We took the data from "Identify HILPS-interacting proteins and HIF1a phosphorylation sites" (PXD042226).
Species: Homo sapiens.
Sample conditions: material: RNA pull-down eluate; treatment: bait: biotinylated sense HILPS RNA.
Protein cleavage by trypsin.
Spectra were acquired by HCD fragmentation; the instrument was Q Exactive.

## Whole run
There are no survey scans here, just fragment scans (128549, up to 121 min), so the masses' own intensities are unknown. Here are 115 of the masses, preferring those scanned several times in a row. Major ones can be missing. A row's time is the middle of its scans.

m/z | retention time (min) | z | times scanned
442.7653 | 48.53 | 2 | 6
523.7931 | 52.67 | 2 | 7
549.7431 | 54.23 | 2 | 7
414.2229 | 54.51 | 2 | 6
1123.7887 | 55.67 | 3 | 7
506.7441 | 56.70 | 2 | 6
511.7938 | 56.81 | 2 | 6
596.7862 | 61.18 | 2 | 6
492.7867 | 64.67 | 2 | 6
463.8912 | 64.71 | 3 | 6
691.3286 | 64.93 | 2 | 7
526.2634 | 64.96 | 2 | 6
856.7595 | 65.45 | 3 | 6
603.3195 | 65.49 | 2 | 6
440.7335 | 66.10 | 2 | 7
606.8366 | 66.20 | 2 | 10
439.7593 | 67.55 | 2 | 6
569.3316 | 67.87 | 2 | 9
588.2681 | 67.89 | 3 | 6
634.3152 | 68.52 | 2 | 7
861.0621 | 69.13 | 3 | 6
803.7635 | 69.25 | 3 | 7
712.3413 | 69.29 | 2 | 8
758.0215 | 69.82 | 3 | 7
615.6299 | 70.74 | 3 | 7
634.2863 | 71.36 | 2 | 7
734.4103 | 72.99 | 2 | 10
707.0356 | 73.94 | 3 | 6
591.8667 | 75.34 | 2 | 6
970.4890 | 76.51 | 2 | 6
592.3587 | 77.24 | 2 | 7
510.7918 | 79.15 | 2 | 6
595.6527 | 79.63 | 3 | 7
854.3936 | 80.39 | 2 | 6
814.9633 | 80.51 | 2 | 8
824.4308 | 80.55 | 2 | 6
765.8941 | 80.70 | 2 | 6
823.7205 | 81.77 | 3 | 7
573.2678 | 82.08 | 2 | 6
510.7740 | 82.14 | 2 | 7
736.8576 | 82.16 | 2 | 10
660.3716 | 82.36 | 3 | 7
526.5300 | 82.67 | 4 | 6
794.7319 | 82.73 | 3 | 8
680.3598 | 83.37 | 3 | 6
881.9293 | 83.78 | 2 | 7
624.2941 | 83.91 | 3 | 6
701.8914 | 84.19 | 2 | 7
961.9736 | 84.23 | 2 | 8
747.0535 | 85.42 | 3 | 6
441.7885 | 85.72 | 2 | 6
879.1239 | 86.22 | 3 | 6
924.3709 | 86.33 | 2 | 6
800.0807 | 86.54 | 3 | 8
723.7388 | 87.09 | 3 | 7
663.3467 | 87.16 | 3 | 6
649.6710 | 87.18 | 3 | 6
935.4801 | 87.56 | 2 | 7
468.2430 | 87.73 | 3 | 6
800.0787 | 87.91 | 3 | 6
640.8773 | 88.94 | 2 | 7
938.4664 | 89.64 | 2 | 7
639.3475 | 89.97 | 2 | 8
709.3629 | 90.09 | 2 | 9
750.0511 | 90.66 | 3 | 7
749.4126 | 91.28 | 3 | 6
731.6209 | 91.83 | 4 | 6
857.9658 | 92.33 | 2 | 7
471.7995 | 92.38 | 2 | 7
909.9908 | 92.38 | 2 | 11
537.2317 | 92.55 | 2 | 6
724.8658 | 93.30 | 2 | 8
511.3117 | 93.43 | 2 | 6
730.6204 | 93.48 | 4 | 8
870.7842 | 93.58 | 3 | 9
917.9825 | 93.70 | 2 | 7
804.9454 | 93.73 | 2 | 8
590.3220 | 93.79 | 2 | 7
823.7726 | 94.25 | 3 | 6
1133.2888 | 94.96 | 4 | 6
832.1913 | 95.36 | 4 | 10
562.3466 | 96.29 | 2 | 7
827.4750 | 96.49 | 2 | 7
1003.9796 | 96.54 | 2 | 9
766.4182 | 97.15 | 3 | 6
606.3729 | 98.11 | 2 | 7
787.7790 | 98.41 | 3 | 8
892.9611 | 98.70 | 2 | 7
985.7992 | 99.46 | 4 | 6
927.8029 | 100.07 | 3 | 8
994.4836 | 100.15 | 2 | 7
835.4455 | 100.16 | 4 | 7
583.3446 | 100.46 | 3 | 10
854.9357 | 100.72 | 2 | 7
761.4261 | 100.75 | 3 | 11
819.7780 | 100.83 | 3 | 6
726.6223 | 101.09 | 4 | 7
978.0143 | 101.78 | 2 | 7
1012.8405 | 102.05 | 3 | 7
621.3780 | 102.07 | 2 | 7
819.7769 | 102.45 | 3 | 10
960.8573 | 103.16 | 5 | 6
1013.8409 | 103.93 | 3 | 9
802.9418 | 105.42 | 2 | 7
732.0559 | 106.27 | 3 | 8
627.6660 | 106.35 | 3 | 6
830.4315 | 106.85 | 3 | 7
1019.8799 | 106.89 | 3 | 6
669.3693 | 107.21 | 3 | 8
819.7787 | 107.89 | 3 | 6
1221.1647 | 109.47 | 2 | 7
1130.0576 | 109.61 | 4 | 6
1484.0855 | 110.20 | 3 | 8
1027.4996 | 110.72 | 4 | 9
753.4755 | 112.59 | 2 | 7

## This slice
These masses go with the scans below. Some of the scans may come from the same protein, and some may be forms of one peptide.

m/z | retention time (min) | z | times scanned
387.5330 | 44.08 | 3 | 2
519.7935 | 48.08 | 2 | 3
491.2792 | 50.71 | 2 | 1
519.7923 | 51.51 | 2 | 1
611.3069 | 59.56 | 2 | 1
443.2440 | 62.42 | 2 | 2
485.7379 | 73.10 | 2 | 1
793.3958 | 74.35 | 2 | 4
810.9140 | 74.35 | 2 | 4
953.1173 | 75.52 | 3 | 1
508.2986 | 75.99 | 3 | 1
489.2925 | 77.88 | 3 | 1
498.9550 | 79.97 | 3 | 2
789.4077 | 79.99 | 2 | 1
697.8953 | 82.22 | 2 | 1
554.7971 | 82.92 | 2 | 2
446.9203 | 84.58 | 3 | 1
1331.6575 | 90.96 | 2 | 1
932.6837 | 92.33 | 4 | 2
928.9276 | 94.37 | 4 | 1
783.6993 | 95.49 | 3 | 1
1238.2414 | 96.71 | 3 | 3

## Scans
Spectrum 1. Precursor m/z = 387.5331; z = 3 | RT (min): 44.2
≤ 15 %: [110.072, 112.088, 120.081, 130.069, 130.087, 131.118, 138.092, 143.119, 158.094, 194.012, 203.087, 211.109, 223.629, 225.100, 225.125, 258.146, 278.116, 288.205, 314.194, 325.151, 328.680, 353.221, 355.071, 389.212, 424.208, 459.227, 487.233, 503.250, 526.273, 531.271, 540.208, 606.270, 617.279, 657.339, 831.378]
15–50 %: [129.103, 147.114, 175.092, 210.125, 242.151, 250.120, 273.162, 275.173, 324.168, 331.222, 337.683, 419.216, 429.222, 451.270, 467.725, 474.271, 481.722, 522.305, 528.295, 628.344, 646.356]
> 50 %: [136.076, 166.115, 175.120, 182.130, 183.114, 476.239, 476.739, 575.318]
Peak identities: no assignments
Possible identities: none found

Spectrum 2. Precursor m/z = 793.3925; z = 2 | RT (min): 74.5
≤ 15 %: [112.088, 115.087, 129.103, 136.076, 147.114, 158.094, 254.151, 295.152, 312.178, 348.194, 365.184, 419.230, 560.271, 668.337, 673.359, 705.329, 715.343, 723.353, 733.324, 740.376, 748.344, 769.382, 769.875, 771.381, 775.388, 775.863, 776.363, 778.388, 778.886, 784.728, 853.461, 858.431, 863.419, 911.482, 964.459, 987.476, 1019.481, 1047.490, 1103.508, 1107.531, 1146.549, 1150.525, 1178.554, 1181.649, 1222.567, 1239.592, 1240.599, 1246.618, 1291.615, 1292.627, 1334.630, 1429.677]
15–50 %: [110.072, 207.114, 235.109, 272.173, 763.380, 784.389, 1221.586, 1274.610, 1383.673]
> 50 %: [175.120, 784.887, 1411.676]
Peak identities: 175.120 (y1 +R) | 312.178 (y2 +H) | 740.376 (y6) | 853.461 (y7 +L) | 235.109 (b2 +AY) | 348.194 (b3 +I) | 419.230 (b4 +A) | 733.324 (b6 +YE[Cation:Na]) | 1047.490 (b9 +LNS) | 1146.549 (b10 +V) | 1274.610 (b11 +Q) | 1411.676 (b12 +H) | 158.094 (y1-17) | 295.152 (y2-17) | 723.353 (y6-17) | 987.476 (y8-17) | 1150.525 (y9-17) | 1221.586 (y10-17) | 1334.630 (y11-17) | 207.114 (a2) | 705.329 (a6) | 1019.481 (a9) | 1246.618 (a11) | 1383.673 (a12) | 784.389 (parent-18^2) | 784.887 (parent-17^2) | 110.072 (H immonium) | 112.088 (R-17 immonium) | 136.076 (Y immonium)
Possible identities:
#1 AYIAYELNSVQHR with a sodium ion in place of a proton (+21.982 Da); the site is not settled (0.90)
From: Acetyl-CoA carboxylase 1 (ACACA, Q13085)

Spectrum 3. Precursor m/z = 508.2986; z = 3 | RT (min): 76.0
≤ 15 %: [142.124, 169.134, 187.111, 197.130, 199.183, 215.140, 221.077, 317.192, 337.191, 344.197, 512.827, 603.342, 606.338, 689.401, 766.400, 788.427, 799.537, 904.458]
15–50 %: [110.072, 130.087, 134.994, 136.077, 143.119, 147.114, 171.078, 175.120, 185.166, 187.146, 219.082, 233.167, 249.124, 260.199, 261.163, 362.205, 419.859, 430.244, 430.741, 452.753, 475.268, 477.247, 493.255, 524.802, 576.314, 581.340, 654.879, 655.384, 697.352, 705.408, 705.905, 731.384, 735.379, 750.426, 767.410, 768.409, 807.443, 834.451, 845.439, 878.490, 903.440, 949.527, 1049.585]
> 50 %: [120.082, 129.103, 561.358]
Peak identities: 147.114 (y1 +K) | 750.426 (y5) | 878.490 (y6 +Q) | 949.527 (y7 +A) | 475.268 (y7^2) | 524.802 (y8^2 +V) | 581.340 (y9^2 +L) | 654.879 (y10^2 +F) | 705.408 (y11^2 +T) | 215.140 (b2 +LT) | 362.205 (b3 +F) | 129.103 (y1-18) | 130.087 (y1-17) | 430.741 (y6-18^2) | 197.130 (b2-18) | 344.197 (b3-18) | 187.146 (a2) | 120.082 (F immonium) | 655.384 (y10^2 iso1) | 705.905 (y11^2 iso1)
Possible identities:
#1 LTFLVAQK[Carbamidomethyl]DFRK (0.40)
#2 LTFLVAQKD[Carbamidomethyl]FRK (0.30)
The site of the modification is ambiguous.
From: Acetyl-CoA carboxylase 1 (ACACA, Q13085), if the peptide is right

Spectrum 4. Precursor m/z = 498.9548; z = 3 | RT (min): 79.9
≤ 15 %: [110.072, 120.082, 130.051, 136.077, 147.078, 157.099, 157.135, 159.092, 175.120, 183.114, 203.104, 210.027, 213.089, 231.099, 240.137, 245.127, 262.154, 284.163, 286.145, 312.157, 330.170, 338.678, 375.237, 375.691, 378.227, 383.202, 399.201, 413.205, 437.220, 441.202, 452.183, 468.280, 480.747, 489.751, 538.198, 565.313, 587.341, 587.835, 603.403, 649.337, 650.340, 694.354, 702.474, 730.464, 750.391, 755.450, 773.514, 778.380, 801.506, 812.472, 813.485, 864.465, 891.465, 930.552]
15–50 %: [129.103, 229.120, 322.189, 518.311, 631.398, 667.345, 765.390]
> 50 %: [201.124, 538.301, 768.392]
Peak identities: 175.120 (y1 +R) | 322.189 (y2 +F) | 437.220 (y3 +D) | 565.313 (y4 +K) | 694.354 (y5 +Q[Deamidated]) | 765.390 (y6 +A) | 383.202 (y6^2) | 864.465 (y7 +V) | 518.311 (b4) | 631.398 (b5 +L) | 730.464 (b6 +V) | 801.506 (b7 +A) | 930.552 (b8 +Q[Deamidated]) | 587.341 (b10^2 +KD) | 338.678 (y5-18^2) | 603.403 (a5) | 702.474 (a6) | 773.514 (a7) | 120.082 (F immonium)
Possible identities:
#1 RLTFLVAQ[Deamidated]KDFR (0.99)
From: Acetyl-CoA carboxylase 1 (ACACA, Q13085)

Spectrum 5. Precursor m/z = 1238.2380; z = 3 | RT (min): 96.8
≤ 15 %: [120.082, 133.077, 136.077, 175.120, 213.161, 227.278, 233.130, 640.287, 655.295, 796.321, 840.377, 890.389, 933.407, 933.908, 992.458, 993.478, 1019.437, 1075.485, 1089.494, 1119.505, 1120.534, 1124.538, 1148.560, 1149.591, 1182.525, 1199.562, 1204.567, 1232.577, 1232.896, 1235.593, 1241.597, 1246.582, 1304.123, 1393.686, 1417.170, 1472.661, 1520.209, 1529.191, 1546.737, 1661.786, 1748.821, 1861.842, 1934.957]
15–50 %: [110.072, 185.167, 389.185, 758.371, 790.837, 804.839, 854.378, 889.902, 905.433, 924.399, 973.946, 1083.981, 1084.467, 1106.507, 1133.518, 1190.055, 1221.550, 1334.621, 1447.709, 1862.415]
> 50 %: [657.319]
Peak identities: 175.120 (y1 +R) | 657.319 (y5) | 758.371 (y6 +T) | 905.433 (y7 +F) | 992.458 (y8 +S) | 1106.507 (y9 +N) | 1221.550 (y10 +D) | 1334.621 (y11 +L) | 1447.709 (y12 +L) | 1661.786 (y14 +DV) | 1748.821 (y15 +S) | 1934.957 (y17 +SV) | 1019.437 (b9) | 804.839 (b14^2) | 854.378 (b15^2 +V) | 889.902 (b16^2 +A) | 933.407 (b17^2 +S) | 1083.981 (b20^2 +VSD) | 1133.518 (b21^2 +V) | 1190.055 (b22^2 +L) | 1246.582 (b23^2 +L) | 1304.123 (b24^2 +D) | 640.287 (y5-17) | 1089.494 (y9-17) | 796.321 (b14-17^2) | 924.399 (b17-18^2) | 973.946 (b18-18^2) | 1520.209 (b28-17^2) | 1232.577 (parent-17^3) | 185.167 (int(VL-28)) | 213.161 (int(VL)) | 110.072 (H immonium) | 120.082 (F immonium) | 136.077 (Y immonium) | 933.908 (b17^2 iso1)
Possible identities:
#1 MSFSSNLN[Deamidated]HYGMTHVASVSDVLLDNSFTPPC[Carbamidomethyl]QR (0.55)
#2 MSFSSN[Deamidated]LNHYGMTHVASVSDVLLDNSFTPPC[Carbamidomethyl]QR (0.40)
The site of the modification is ambiguous.
From: Acetyl-CoA carboxylase 1 (ACACA, Q13085)

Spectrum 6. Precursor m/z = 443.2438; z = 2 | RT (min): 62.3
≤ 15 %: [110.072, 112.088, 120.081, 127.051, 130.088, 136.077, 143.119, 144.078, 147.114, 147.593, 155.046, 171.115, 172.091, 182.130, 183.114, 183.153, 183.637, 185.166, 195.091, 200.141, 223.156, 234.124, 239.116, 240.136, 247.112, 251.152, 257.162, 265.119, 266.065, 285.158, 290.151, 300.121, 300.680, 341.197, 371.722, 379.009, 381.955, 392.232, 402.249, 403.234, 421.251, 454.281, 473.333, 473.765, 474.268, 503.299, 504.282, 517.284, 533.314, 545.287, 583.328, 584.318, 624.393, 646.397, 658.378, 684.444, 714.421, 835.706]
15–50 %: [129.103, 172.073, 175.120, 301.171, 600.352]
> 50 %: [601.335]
Peak identities: 175.120 (y1 +R) | 290.151 (y2 +N[Deamidated]) | 403.234 (y3 +L) | 504.282 (y4 +T) | 601.335 (y5 +P) | 301.171 (y5^2) | 714.421 (y6 +I) | 172.073 (b2 +GN) | 285.158 (b3 +I) | 583.328 (y5-18) | 155.046 (b2-17) | 144.078 (a2) | 257.162 (a3) | 112.088 (R-17 immonium)
Possible identities:
#1 GNIPTLN[Deamidated]R (0.99)
From: Acetyl-CoA carboxylase 1 (ACACA, Q13085)

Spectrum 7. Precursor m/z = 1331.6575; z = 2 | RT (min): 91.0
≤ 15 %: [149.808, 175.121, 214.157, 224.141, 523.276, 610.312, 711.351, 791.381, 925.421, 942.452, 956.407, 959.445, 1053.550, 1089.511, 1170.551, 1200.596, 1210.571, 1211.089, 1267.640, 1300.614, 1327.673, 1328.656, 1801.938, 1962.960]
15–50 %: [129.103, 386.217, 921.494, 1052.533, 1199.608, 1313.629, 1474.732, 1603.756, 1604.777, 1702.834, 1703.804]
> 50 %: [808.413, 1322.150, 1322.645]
Peak identities: 175.121 (y1 +R) | 386.217 (y3 +PN) | 523.276 (y4 +H) | 610.312 (y5 +S) | 711.351 (y6 +T) | 808.413 (y7 +P) | 921.494 (y8 +L) | 1052.533 (y9 +M) | 1199.608 (y10 +F) | 1327.673 (y11 +Q) | 1474.732 (y12 +F) | 1603.756 (y13 +E) | 1702.834 (y14 +V) | 1801.938 (y15 +V) | 1210.571 (y20^2) | 959.445 (b8) | 791.381 (y7-17) | 224.141 (b2-18) | 942.452 (b8-17) | 1170.551 (b10-17) | 214.157 (a2) | 1322.150 (parent-18^2) | 1322.645 (parent-17^2)
Possible identities:
#1 QLKDNTC[Carbamidomethyl]VVEFQFMLPTSHPNR at M+1 (0.85)
#2 QLKDN[Deamidated]TC[Carbamidomethyl]VVEFQFMLPTSHPNR (0.10)
Deamidation and a 13C precursor both add about 1 Da.
From: Acetyl-CoA carboxylase 1 (ACACA, Q13085)

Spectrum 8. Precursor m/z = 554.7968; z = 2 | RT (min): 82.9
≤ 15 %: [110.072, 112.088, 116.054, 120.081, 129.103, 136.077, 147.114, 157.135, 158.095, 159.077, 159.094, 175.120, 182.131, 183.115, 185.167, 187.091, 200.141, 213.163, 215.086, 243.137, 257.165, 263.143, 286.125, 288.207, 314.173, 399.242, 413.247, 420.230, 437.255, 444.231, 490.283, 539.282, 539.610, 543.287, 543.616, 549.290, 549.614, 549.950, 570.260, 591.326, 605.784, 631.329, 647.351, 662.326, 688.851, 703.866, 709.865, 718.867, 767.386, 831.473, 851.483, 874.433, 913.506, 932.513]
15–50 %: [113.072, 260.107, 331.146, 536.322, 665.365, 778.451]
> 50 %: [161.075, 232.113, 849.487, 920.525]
Peak identities: 175.120 (y1 +R) | 437.255 (y3 +YV) | 536.322 (y4 +V) | 665.365 (y5 +E) | 778.451 (y6 +L) | 849.487 (y7 +A) | 920.525 (y8 +A) | 260.107 (b2 +[Carbamidomethyl]-MA) | 331.146 (b3 +A) | 444.231 (b4 +L) | 158.095 (y1-17) | 257.165 (y2-17) | 420.230 (y3-17) | 647.351 (y5-18) | 831.473 (y7-18) | 161.075 (a1) | 232.113 (a2) | 243.137 (int(LE)) | 263.143 (int(VY)) | 314.173 (int(ALE)) | 112.088 (R-17 immonium) | 136.077 (Y immonium)
Possible identities:
#1 [Carbamidomethyl]-MAALEVYVR (0.85)
#2 M[Carbamidomethyl]AALEVYVR (0.05)
The site of the modification is ambiguous.
From: Acetyl-CoA carboxylase 1 (ACACA, Q13085)

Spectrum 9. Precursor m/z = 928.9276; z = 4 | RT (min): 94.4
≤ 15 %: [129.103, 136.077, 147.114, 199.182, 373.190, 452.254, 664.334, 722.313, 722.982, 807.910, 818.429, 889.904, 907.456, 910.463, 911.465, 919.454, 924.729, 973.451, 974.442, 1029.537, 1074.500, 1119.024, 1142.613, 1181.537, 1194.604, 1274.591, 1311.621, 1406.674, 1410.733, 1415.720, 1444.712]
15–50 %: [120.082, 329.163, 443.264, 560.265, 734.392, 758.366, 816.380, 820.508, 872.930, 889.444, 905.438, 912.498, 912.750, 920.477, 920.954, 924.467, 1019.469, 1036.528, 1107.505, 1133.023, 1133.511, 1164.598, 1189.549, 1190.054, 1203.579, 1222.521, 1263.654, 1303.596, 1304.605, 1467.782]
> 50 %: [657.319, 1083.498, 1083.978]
Peak identities: 560.265 (y4) | 657.319 (y5 +P) | 329.163 (y5^2) | 758.366 (y6 +T) | 905.438 (y7 +F) | 1107.505 (y9 +N[Deamidated]S) | 1222.521 (y10 +D) | 1133.023 (b21^2) | 1189.549 (b22^2 +L) | 1303.596 (b24^2 +LD) | 1019.469 (b28^3) | 973.451 (b18-18^2) | 120.082 (F immonium) | 136.077 (Y immonium) | 1190.054 (b22^2 iso1)
Possible identities:
#1 MSFSSNLNHYGMTHVASVSDVLLDN[Deamidated]SFTPPC[Carbamidomethyl]QR (0.75)
#2 MSFSSNLN[Deamidated]HYGMTHVASVSDVLLDNSFTPPC[Carbamidomethyl]QR (0.05)
#3 MSFSSN[Deamidated]LNHYGMTHVASVSDVLLDNSFTPPC[Carbamidomethyl]QR (0.05)
The site of the modification is ambiguous.
From: Acetyl-CoA carboxylase 1 (ACACA, Q13085)

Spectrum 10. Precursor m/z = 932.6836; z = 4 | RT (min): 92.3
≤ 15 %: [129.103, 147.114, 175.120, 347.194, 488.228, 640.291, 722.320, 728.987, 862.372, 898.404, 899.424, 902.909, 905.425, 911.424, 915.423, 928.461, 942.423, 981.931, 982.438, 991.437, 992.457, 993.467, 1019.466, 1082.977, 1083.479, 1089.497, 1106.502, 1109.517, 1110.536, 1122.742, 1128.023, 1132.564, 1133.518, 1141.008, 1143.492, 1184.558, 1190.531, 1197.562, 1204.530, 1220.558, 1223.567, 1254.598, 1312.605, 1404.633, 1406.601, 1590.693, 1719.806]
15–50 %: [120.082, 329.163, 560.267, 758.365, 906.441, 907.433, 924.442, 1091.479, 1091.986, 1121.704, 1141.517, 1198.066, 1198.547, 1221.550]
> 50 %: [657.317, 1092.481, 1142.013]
Peak identities: 175.120 (y1 +R) | 560.267 (y4 +PC[Carbamidomethyl]Q) | 657.317 (y5 +P) | 329.163 (y5^2) | 758.365 (y6 +T) | 905.425 (y7 +F) | 992.457 (y8 +S) | 1106.502 (y9 +N) | 1221.550 (y10 +D) | 924.442 (y16^2) | 1091.479 (b20^2) | 1141.008 (b21^2 +V) | 1197.562 (b22^2 +L) | 640.291 (y5-17) | 488.228 (y8-17^2) | 1089.497 (y9-17) | 1204.530 (y10-17) | 981.931 (b18-17^2) | 1082.977 (b20-17^2) | 120.082 (F immonium) | 982.438 (b18-17^2 iso1) | 993.467 (y8 iso1) | 1083.479 (b20-17^2 iso1) | 1091.986 (b20^2 iso1) | 1092.481 (b20^2 iso2) | 1198.066 (b22^2 iso1)
Possible identities:
#1 MSFSSNLNHYGM[Oxidation]THVASVSDVLLDNSFTPPC[Carbamidomethyl]QR (0.60)
#2 M[Oxidation]SFSSNLNHYGMTHVASVSDVLLDNSFTPPC[Carbamidomethyl]QR (0.30)
The site of the modification is ambiguous.
From: Acetyl-CoA carboxylase 1 (ACACA, Q13085)

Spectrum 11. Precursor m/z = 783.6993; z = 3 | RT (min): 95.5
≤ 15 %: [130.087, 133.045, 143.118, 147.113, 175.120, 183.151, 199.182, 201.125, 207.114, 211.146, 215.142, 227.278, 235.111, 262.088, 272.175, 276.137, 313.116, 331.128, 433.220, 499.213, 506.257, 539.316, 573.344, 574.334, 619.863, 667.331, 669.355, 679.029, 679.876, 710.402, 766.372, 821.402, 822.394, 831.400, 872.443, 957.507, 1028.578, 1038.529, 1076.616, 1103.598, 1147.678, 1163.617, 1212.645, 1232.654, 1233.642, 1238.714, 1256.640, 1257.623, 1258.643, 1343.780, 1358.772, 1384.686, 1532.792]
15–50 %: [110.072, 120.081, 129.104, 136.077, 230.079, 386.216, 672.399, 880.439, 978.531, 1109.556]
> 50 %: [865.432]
Peak identities: 175.120 (y1 +R) | 386.216 (y3 +PN) | 667.331 (y5 +SH[Carbamidomethyl]) | 865.432 (y7 +PT) | 433.220 (y7^2) | 1109.556 (y9 +ML) | 1256.640 (y10 +F) | 1384.686 (y11 +Q) | 880.439 (y14^2 +VEF) | 230.079 (b2 +DN) | 331.128 (b3 +T) | 822.394 (y13-17^2) | 313.116 (b3-18) | 183.151 (int(LP-28)) | 211.146 (int(LP)) | 262.088 (int(TC[Carbamidomethyl])) | 276.137 (int(FQ)) | 110.072 (H immonium) | 120.081 (F immonium) | 133.045 (C(cam) immonium)
Possible identities:
#1 DNTC[Carbamidomethyl]VVEFQFMLPTSH[Carbamidomethyl]PNR (0.70)
From: Acetyl-CoA carboxylase 1 (ACACA, Q13085), if the peptide is right

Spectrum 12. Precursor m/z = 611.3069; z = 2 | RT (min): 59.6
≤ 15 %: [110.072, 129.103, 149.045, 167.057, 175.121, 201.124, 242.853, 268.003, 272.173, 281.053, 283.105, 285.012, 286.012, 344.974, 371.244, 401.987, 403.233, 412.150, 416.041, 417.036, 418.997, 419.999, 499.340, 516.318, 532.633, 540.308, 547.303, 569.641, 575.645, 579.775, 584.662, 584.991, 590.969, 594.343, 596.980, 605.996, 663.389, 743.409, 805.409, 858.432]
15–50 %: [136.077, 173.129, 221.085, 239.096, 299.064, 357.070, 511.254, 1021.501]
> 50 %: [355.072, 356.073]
Peak identities: 175.121 (y1 +R) | 272.173 (y2 +P) | 371.244 (y3 +V) | 499.340 (y4 +K) | 743.409 (y6 +ED) | 858.432 (y7 +D) | 1021.501 (y8 +Y) | 511.254 (y8^2) | 201.124 (b2 +SL) | 173.129 (a2) | 136.077 (Y immonium)
Possible identities:
#1 SLYDEDKVPR (0.90)
From: Acetyl-CoA carboxylase 1 (ACACA, Q13085)

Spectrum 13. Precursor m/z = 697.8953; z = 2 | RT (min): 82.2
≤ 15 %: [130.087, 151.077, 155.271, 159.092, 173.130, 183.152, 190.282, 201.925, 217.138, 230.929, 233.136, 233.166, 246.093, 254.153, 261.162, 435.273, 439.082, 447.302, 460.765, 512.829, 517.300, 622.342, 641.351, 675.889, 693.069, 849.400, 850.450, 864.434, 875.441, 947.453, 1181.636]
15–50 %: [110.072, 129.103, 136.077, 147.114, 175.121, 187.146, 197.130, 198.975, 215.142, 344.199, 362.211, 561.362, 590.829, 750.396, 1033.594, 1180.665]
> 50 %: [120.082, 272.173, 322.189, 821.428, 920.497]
Peak identities: 175.121 (y1 +R) | 322.189 (y2 +F) | 622.342 (y4 +K[Carbamidomethyl]D) | 750.396 (y5 +Q) | 821.428 (y6 +A) | 920.497 (y7 +V) | 1033.594 (y8 +L) | 517.300 (y8^2) | 1180.665 (y9 +F) | 590.829 (y9^2) | 641.351 (y10^2 +T) | 215.142 (b2 +LT) | 362.211 (b3 +F) | 197.130 (b2-18) | 344.199 (b3-18) | 187.146 (a2) | 233.166 (int(FL-28)) | 261.162 (int(FL)) | 120.082 (F immonium)
Possible identities:
#1 LTFLVAQK[Carbamidomethyl]DFR (0.45)
#2 LTFLVAQKD[Carbamidomethyl]FR (0.30)
The site of the modification is ambiguous.
From: Acetyl-CoA carboxylase 1 (ACACA, Q13085), if the peptide is right

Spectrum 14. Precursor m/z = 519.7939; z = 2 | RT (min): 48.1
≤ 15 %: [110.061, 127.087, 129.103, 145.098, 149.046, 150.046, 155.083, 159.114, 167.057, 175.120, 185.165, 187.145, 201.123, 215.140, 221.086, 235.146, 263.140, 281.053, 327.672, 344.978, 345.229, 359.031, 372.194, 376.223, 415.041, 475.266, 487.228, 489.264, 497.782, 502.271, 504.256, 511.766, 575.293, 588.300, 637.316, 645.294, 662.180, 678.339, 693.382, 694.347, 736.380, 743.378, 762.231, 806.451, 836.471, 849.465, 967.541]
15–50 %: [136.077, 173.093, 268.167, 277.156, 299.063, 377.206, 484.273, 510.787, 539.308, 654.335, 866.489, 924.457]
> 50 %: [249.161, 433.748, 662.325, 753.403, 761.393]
Peak identities: 175.120 (y1 +R) | 345.229 (y3 +GI) | 539.308 (y4 +H[Carbamidomethyl]) | 654.335 (y5 +D) | 327.672 (y5^2) | 753.403 (y6 +V) | 377.206 (y6^2) | 866.489 (y7 +L) | 433.748 (y7^2) | 967.541 (y8 +T) | 484.273 (y8^2) | 173.093 (b2 +AT) | 736.380 (y6-17) | 849.465 (y7-17) | 475.266 (y8-18^2) | 155.083 (b2-18) | 268.167 (b3-18) | 145.098 (a2) | 510.787 (parent-18^2) | 187.145 (int(TL-28)) | 215.140 (int(TL))
Possible identities:
#1 ATLVDH[Carbamidomethyl]GIR (0.75)
From: Acetyl-CoA carboxylase 1 (ACACA, Q13085), if the peptide is right

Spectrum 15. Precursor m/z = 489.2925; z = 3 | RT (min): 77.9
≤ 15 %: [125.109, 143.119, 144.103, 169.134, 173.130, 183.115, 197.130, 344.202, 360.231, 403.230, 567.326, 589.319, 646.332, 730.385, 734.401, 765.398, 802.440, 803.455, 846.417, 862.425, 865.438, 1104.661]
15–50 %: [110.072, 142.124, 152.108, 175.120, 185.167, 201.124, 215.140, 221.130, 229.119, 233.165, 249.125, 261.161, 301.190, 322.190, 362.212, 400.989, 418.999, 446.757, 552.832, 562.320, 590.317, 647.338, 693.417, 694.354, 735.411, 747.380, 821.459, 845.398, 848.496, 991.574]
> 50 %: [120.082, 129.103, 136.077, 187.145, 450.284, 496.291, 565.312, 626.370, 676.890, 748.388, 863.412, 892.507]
Peak identities: 152.108 (y2^2 +RK) | 450.284 (y3 +F) | 565.312 (y4 +D) | 693.417 (y5 +K) | 821.459 (y6 +Q) | 892.507 (y7 +A) | 446.757 (y7^2) | 991.574 (y8 +V) | 496.291 (y8^2) | 1104.661 (y9 +L) | 552.832 (y9^2) | 626.370 (y10^2 +F) | 676.890 (y11^2 +T) | 215.140 (b2 +LT) | 362.212 (b3 +F) | 129.103 (y1-18) | 803.455 (y6-18) | 197.130 (b2-18) | 344.202 (b3-18) | 187.145 (a2) | 221.130 (int(TF-28)) | 233.165 (int(FL-28)) | 249.125 (int(TF)) | 261.161 (int(FL)) | 360.231 (int(FLV)) | 120.082 (F immonium)
Possible identities:
#1 LTFLVAQKDFRK (0.99)
From: Acetyl-CoA carboxylase 1 (ACACA, Q13085)

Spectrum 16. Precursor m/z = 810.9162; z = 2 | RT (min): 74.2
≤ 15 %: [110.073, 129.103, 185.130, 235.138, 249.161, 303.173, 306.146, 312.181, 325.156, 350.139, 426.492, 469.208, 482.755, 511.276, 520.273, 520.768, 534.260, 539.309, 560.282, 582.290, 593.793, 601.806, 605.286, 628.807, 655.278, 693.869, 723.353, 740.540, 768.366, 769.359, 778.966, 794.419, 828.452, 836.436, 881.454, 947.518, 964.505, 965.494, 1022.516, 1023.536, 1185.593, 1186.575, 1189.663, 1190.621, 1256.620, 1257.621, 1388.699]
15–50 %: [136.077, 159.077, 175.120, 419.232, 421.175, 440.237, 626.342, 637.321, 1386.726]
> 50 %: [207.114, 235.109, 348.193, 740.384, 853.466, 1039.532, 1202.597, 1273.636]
Compared with scan 2, the neutral mass is about 35.05 Da heavier. Recurring here: scan 2's b2, b3, b4, y1, y2, y6 and y7. Shifted by that mass: scan 2's b6 to 768.366.
Peak identities: 175.120 (y1 +R) | 312.181 (y2 +H) | 440.237 (y3 +Q) | 539.309 (y4 +V) | 626.342 (y5 +S) | 740.384 (y6 +N) | 853.466 (y7 +L) | 1039.532 (y8 +E[Carbamidomethyl]) | 520.273 (y8^2) | 1202.597 (y9 +Y) | 601.806 (y9^2) | 1273.636 (y10 +A) | 637.321 (y10^2) | 1386.726 (y11 +I) | 693.869 (y11^2) | 235.109 (b2 +AY) | 348.193 (b3 +I) | 419.232 (b4 +A) | 582.290 (b5 +Y) | 768.366 (b6 +E[Carbamidomethyl]) | 881.454 (b7 +L) | 723.353 (y6-17) | 836.436 (y7-17) | 1022.516 (y8-17) | 1185.593 (y9-17) | 1256.620 (y10-17) | 628.807 (y10-17^2) | 207.114 (a2) | 185.130 (int(IA)) | 350.139 (int(YE[Carbamidomethyl])) | 421.175 (int(AYE[Carbamidomethyl])) | 534.260 (int(IAYE[Carbamidomethyl])) | 110.073 (H immonium) | 136.077 (Y immonium) | 1257.621 (y10-17 iso1)
Possible identities:
#1 AYIAYE[Carbamidomethyl]LNSVQHR (0.90)
From: Acetyl-CoA carboxylase 1 (ACACA, Q13085)

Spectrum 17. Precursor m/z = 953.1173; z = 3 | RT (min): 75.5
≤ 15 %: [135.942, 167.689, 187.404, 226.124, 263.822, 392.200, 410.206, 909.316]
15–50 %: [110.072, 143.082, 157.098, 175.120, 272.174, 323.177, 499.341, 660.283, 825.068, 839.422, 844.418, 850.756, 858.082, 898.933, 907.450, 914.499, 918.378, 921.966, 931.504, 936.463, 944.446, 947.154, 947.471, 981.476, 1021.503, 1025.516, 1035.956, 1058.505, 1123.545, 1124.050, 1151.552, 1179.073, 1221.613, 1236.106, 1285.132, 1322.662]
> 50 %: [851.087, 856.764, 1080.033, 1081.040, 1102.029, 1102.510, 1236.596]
Relative to scan 12, this peptide measures about 1635.73 Da heavier. The peaks in common include that scan's y1, y2, y4 and y8.
Peak identities: 175.120 (y1 +R) | 272.174 (y2 +P) | 499.341 (y4 +KV) | 1021.503 (y8) | 1221.613 (y10 +SL) | 1322.662 (y11 +T) | 907.450 (y16^2) | 1080.033 (y19^2 +PTF) | 1123.545 (y20^2 +S) | 1236.106 (y22^2 +PQ) | 898.933 (y16-17^2) | 1179.073 (y21-17^2) | 323.177 (int(PPQ)) | 410.206 (int(SPPQ)) | 110.072 (H immonium) | 1124.050 (y20^2 iso1)
Possible identities:
#1 SDSPPQSPTFPEAGHTSLYDEDKVPR (0.90)
From: Acetyl-CoA carboxylase 1 (ACACA, Q13085)

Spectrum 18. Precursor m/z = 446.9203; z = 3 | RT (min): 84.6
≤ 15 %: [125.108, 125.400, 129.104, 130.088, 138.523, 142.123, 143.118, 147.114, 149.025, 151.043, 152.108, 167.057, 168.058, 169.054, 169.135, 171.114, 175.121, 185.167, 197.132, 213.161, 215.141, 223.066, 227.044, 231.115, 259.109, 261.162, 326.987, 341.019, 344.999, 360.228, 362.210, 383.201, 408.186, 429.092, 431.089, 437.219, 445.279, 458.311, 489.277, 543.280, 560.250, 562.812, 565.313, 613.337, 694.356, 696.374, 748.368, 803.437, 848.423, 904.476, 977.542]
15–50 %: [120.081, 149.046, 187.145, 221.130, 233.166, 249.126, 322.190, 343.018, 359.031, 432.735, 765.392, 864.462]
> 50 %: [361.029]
Relative to scan 4, the neutral mass is about 156.10 Da lighter. Shared peaks include that scan's y1, y2, y3, y4, y5, y6, y6^2 and y7. Moved by the same mass: scan 4's b4 to 362.210 (b3 here).
Peak identities: 175.121 (y1 +R) | 322.190 (y2 +F) | 437.219 (y3 +D) | 565.313 (y4 +K) | 694.356 (y5 +Q[Deamidated]) | 765.392 (y6 +A) | 383.201 (y6^2) | 864.462 (y7 +V) | 432.735 (y7^2) | 977.542 (y8 +L) | 489.277 (y8^2) | 562.812 (y9^2 +F) | 613.337 (y10^2 +T) | 215.141 (b2 +LT) | 362.210 (b3 +F) | 748.368 (y6-17) | 197.132 (b2-18) | 187.145 (a2) | 143.118 (int(VA-28)) | 171.114 (int(VA)) | 185.167 (int(LV-28)) | 213.161 (int(LV)) | 221.130 (int(TF-28)) | 231.115 (int(TF-18)) | 233.166 (int(FL-28)) | 249.126 (int(TF)) | 261.162 (int(FL)) | 360.228 (int(FLV)) | 120.081 (F immonium)
Possible identities:
#1 LTFLVAQ[Deamidated]KDFR (0.99)
From: Acetyl-CoA carboxylase 1 (ACACA, Q13085)

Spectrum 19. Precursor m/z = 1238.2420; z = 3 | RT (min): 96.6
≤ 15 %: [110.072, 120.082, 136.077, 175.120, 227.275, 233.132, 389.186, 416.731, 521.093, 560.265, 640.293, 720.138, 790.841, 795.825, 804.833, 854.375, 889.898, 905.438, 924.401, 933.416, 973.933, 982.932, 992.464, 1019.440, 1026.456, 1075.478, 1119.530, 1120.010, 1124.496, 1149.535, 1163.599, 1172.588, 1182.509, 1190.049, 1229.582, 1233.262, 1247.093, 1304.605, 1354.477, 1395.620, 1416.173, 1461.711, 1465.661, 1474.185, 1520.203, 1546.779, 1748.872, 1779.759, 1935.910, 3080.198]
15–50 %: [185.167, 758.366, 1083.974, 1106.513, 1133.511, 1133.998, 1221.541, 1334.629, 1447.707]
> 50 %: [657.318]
Peak identities: 175.120 (y1 +R) | 560.265 (y4 +PC[Carbamidomethyl]Q) | 657.318 (y5 +P) | 758.366 (y6 +T) | 905.438 (y7 +F) | 992.464 (y8 +S) | 1106.513 (y9 +N) | 1221.541 (y10 +D) | 1334.629 (y11 +L) | 1447.707 (y12 +L) | 1546.779 (y13 +V) | 1416.173 (y25^2) | 1019.440 (b9) | 1182.509 (b10 +Y) | 804.833 (b14^2) | 854.375 (b15^2 +V) | 889.898 (b16^2 +A) | 933.416 (b17^2 +S) | 982.932 (b18^2 +V) | 1026.456 (b19^2 +S) | 1083.974 (b20^2 +D) | 1133.511 (b21^2 +V) | 1190.049 (b22^2 +L) | 640.293 (y5-17) | 795.825 (b14-18^2) | 924.401 (b17-18^2) | 973.933 (b18-18^2) | 1124.496 (b21-18^2) | 1395.620 (b26-18^2) | 1520.203 (b28-17^2) | 110.072 (H immonium) | 120.082 (F immonium) | 136.077 (Y immonium)
Possible identities:
#1 MSFSSNLN[Deamidated]HYGMTHVASVSDVLLDNSFTPPC[Carbamidomethyl]QR (0.45)
#2 MSFSSN[Deamidated]LNHYGMTHVASVSDVLLDNSFTPPC[Carbamidomethyl]QR (0.45)
The site of the modification is ambiguous.
From: Acetyl-CoA carboxylase 1 (ACACA, Q13085)

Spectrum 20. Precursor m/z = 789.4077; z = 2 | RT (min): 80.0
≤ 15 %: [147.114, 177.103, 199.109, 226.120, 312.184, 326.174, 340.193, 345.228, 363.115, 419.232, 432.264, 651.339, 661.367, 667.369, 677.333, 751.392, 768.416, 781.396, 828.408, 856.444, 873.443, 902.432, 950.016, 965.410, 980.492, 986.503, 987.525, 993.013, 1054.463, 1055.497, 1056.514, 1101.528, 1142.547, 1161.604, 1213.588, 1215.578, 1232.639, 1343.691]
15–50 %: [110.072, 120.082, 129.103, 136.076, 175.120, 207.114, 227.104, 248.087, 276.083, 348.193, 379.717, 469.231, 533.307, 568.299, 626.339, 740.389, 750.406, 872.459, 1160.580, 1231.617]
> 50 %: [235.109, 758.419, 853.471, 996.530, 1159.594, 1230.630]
Compared with scan 16, this peptide measures about 43.02 Da lighter. Recurring here: scan 16's b2, b3, b4, y1, y2, y5, y6 and y7. Moved by the same mass: that scan's y8 to 996.530, y9 to 1159.594, y10 to 1230.630.
Peak identities: 175.120 (y1 +R) | 312.184 (y2 +H) | 626.339 (y5 +SVQ) | 740.389 (y6 +N) | 853.471 (y7 +L) | 996.530 (y8 +E[Methyl]) | 1159.594 (y9 +Y) | 1230.630 (y10 +A) | 235.109 (b2 +AY) | 348.193 (b3 +I) | 419.232 (b4 +A) | 207.114 (a2) | 110.072 (H immonium) | 136.076 (Y immonium)
Possible identities:
#1 AYIAYE[Methyl]LNSVQHR (0.90)
From: Acetyl-CoA carboxylase 1 (ACACA, Q13085)

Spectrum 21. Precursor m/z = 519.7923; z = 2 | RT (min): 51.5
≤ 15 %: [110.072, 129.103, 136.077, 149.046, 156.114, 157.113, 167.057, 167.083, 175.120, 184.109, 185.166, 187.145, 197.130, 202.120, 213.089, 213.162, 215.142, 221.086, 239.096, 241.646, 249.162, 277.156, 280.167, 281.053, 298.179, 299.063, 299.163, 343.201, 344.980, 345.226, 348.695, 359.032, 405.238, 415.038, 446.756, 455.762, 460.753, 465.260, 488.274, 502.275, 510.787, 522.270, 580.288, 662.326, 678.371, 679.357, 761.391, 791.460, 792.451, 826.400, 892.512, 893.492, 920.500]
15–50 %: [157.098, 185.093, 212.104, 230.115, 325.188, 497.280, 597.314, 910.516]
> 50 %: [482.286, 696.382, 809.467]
Peak identities: 175.120 (y1 +R) | 345.226 (y3 +GI) | 482.286 (y4 +H) | 241.646 (y4^2) | 597.314 (y5 +D) | 299.163 (y5^2) | 696.382 (y6 +V) | 348.695 (y6^2) | 809.467 (y7 +L) | 405.238 (y7^2) | 910.516 (y8 +T) | 455.762 (y8^2) | 230.115 (b2 +[Carbamidomethyl]-AT) | 343.201 (b3 +L) | 465.260 (y4-17) | 580.288 (y5-17) | 678.371 (y6-18) | 679.357 (y6-17) | 791.460 (y7-18) | 892.512 (y8-18) | 893.492 (y8-17) | 446.756 (y8-18^2) | 212.104 (b2-18) | 325.188 (b3-18) | 202.120 (a2) | 510.787 (parent-18^2) | 185.166 (int(LV-28)) | 187.145 (int(TL-28)) | 197.130 (int(TL-18)) | 213.162 (int(LV)) | 215.142 (int(TL)) | 110.072 (H immonium)
Possible identities:
#1 [Carbamidomethyl]-ATLVDHGIR (0.85)
From: Acetyl-CoA carboxylase 1 (ACACA, Q13085)

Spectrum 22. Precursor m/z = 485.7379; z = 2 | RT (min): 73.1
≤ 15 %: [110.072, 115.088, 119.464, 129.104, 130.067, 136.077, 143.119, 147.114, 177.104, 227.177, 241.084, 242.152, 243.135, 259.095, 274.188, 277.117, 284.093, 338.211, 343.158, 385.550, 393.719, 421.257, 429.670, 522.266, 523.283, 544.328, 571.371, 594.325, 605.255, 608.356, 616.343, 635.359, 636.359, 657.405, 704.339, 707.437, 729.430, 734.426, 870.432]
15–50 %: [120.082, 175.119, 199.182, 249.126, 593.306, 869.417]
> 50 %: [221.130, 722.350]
Peak identities: 175.119 (y1 +R) | 274.188 (y2 +V) | 421.257 (y3 +F) | 593.306 (y4 +D[Carbamidomethyl]) | 722.350 (y5 +E) | 869.417 (y6 +F) | 249.126 (b2 +TF) | 704.339 (y5-18) | 221.130 (a2) | 277.117 (int(FE)) | 120.082 (F immonium)
Possible identities:
#1 TFED[Carbamidomethyl]FVR (0.75)
From: Acetyl-CoA carboxylase 1 (ACACA, Q13085), if the peptide is right

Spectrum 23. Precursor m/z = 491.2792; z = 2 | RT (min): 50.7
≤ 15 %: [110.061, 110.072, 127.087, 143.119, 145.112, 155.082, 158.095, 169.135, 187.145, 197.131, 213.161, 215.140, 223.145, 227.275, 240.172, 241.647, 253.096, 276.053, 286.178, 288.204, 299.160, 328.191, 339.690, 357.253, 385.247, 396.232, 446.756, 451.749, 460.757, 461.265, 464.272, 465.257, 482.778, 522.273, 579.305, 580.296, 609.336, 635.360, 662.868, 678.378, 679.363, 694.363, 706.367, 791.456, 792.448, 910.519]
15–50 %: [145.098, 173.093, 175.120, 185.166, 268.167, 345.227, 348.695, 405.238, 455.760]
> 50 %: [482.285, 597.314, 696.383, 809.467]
Compared with scan 21, the neutral mass is about 57.03 Da lighter. Recurring here: scan 21's y5, y5^2, y6, y6^2, y7, y7^2, y8 and y8^2. Moved by the same mass: scan 21's b2 to 173.093, b3 to 286.178.
Peak identities: 175.120 (y1 +R) | 288.204 (y2 +I) | 345.227 (y3 +G) | 482.285 (y4 +H) | 241.647 (y4^2) | 597.314 (y5 +D) | 299.160 (y5^2) | 696.383 (y6 +V) | 348.695 (y6^2) | 809.467 (y7 +L) | 405.238 (y7^2) | 910.519 (y8 +T) | 455.760 (y8^2) | 173.093 (b2 +AT) | 286.178 (b3 +L) | 385.247 (b4 +V) | 158.095 (y1-17) | 465.257 (y4-17) | 579.305 (y5-18) | 678.378 (y6-18) | 679.363 (y6-17) | 339.690 (y6-18^2) | 791.456 (y7-18) | 792.448 (y7-17) | 396.232 (y7-18^2) | 446.756 (y8-18^2) | 155.082 (b2-18) | 268.167 (b3-18) | 145.098 (a2) | 357.253 (a4) | 185.166 (int(LV-28)) | 187.145 (int(TL-28)) | 197.131 (int(TL-18)) | 213.161 (int(LV)) | 215.140 (int(TL)) | 253.096 (int(DH)) | 328.191 (int(LVD)) | 110.072 (H immonium)
Possible identities:
#1 ATLVDHGIR (0.99)
From: Acetyl-CoA carboxylase 1 (ACACA, Q13085)

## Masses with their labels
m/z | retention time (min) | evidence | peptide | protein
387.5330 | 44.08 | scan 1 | unassigned | -
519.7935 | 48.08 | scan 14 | ATLVDH[Carbamidomethyl]GIR (uncertain) | ACACA, if the peptide is right
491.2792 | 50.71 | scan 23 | ATLVDHGIR | ACACA
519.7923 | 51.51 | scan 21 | [Carbamidomethyl]-ATLVDHGIR | ACACA
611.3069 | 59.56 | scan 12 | SLYDEDKVPR | ACACA
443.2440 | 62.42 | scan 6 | GNIPTLN[Deamidated]R | ACACA
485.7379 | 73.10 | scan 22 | TFED[Carbamidomethyl]FVR (uncertain) | ACACA, if the peptide is right
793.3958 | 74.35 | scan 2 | AYIAYELNSVQHR plus a sodium ion in place of a proton (+21.982 Da), site not determined | ACACA
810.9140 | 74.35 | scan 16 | AYIAYE[Carbamidomethyl]LNSVQHR | ACACA
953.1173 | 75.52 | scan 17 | SDSPPQSPTFPEAGHTSLYDEDKVPR | ACACA
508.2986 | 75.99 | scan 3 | LTFLVAQK[Carbamidomethyl]DFRK (only a guess) | ACACA, if the peptide is right
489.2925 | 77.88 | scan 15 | LTFLVAQKDFRK | ACACA
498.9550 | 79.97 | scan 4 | RLTFLVAQ[Deamidated]KDFR | ACACA
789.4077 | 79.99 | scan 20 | AYIAYE[Methyl]LNSVQHR | ACACA
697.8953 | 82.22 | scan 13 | LTFLVAQK[Carbamidomethyl]DFR (only a guess) | ACACA, if the peptide is right
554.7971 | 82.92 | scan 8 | [Carbamidomethyl]-MAALEVYVR (site uncertain) | ACACA
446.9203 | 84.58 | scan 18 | LTFLVAQ[Deamidated]KDFR | ACACA
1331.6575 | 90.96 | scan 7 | QLKDNTC[Carbamidomethyl]VVEFQFMLPTSHPNR at M+1 | ACACA
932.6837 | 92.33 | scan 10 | MSFSSNLNHYGM[Oxidation]THVASVSDVLLDNSFTPPC[Carbamidomethyl]QR (site uncertain) | ACACA
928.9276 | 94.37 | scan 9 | MSFSSNLNHYGMTHVASVSDVLLDN[Deamidated]SFTPPC[Carbamidomethyl]QR (site uncertain) | ACACA
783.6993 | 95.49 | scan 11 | DNTC[Carbamidomethyl]VVEFQFMLPTSH[Carbamidomethyl]PNR (uncertain) | ACACA, if the peptide is right
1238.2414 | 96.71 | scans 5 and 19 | MSFSSNLN[Deamidated]HYGMTHVASVSDVLLDNSFTPPC[Carbamidomethyl]QR (site uncertain) | ACACA

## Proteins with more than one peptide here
- Scans 2, 4, 5, 6, 7, 8, 9, 10, 12, 15, 16, 17, 18, 19, 20, 21 and 23: 11 peptides of Acetyl-CoA carboxylase 1 (ACACA, Q13085). These scans cover residues 1147-1155, 1157-1232, 1257-1282 and 1317-1338 of its 2346 residues. Scans 3, 11, 13, 14 and 22 may belong here too.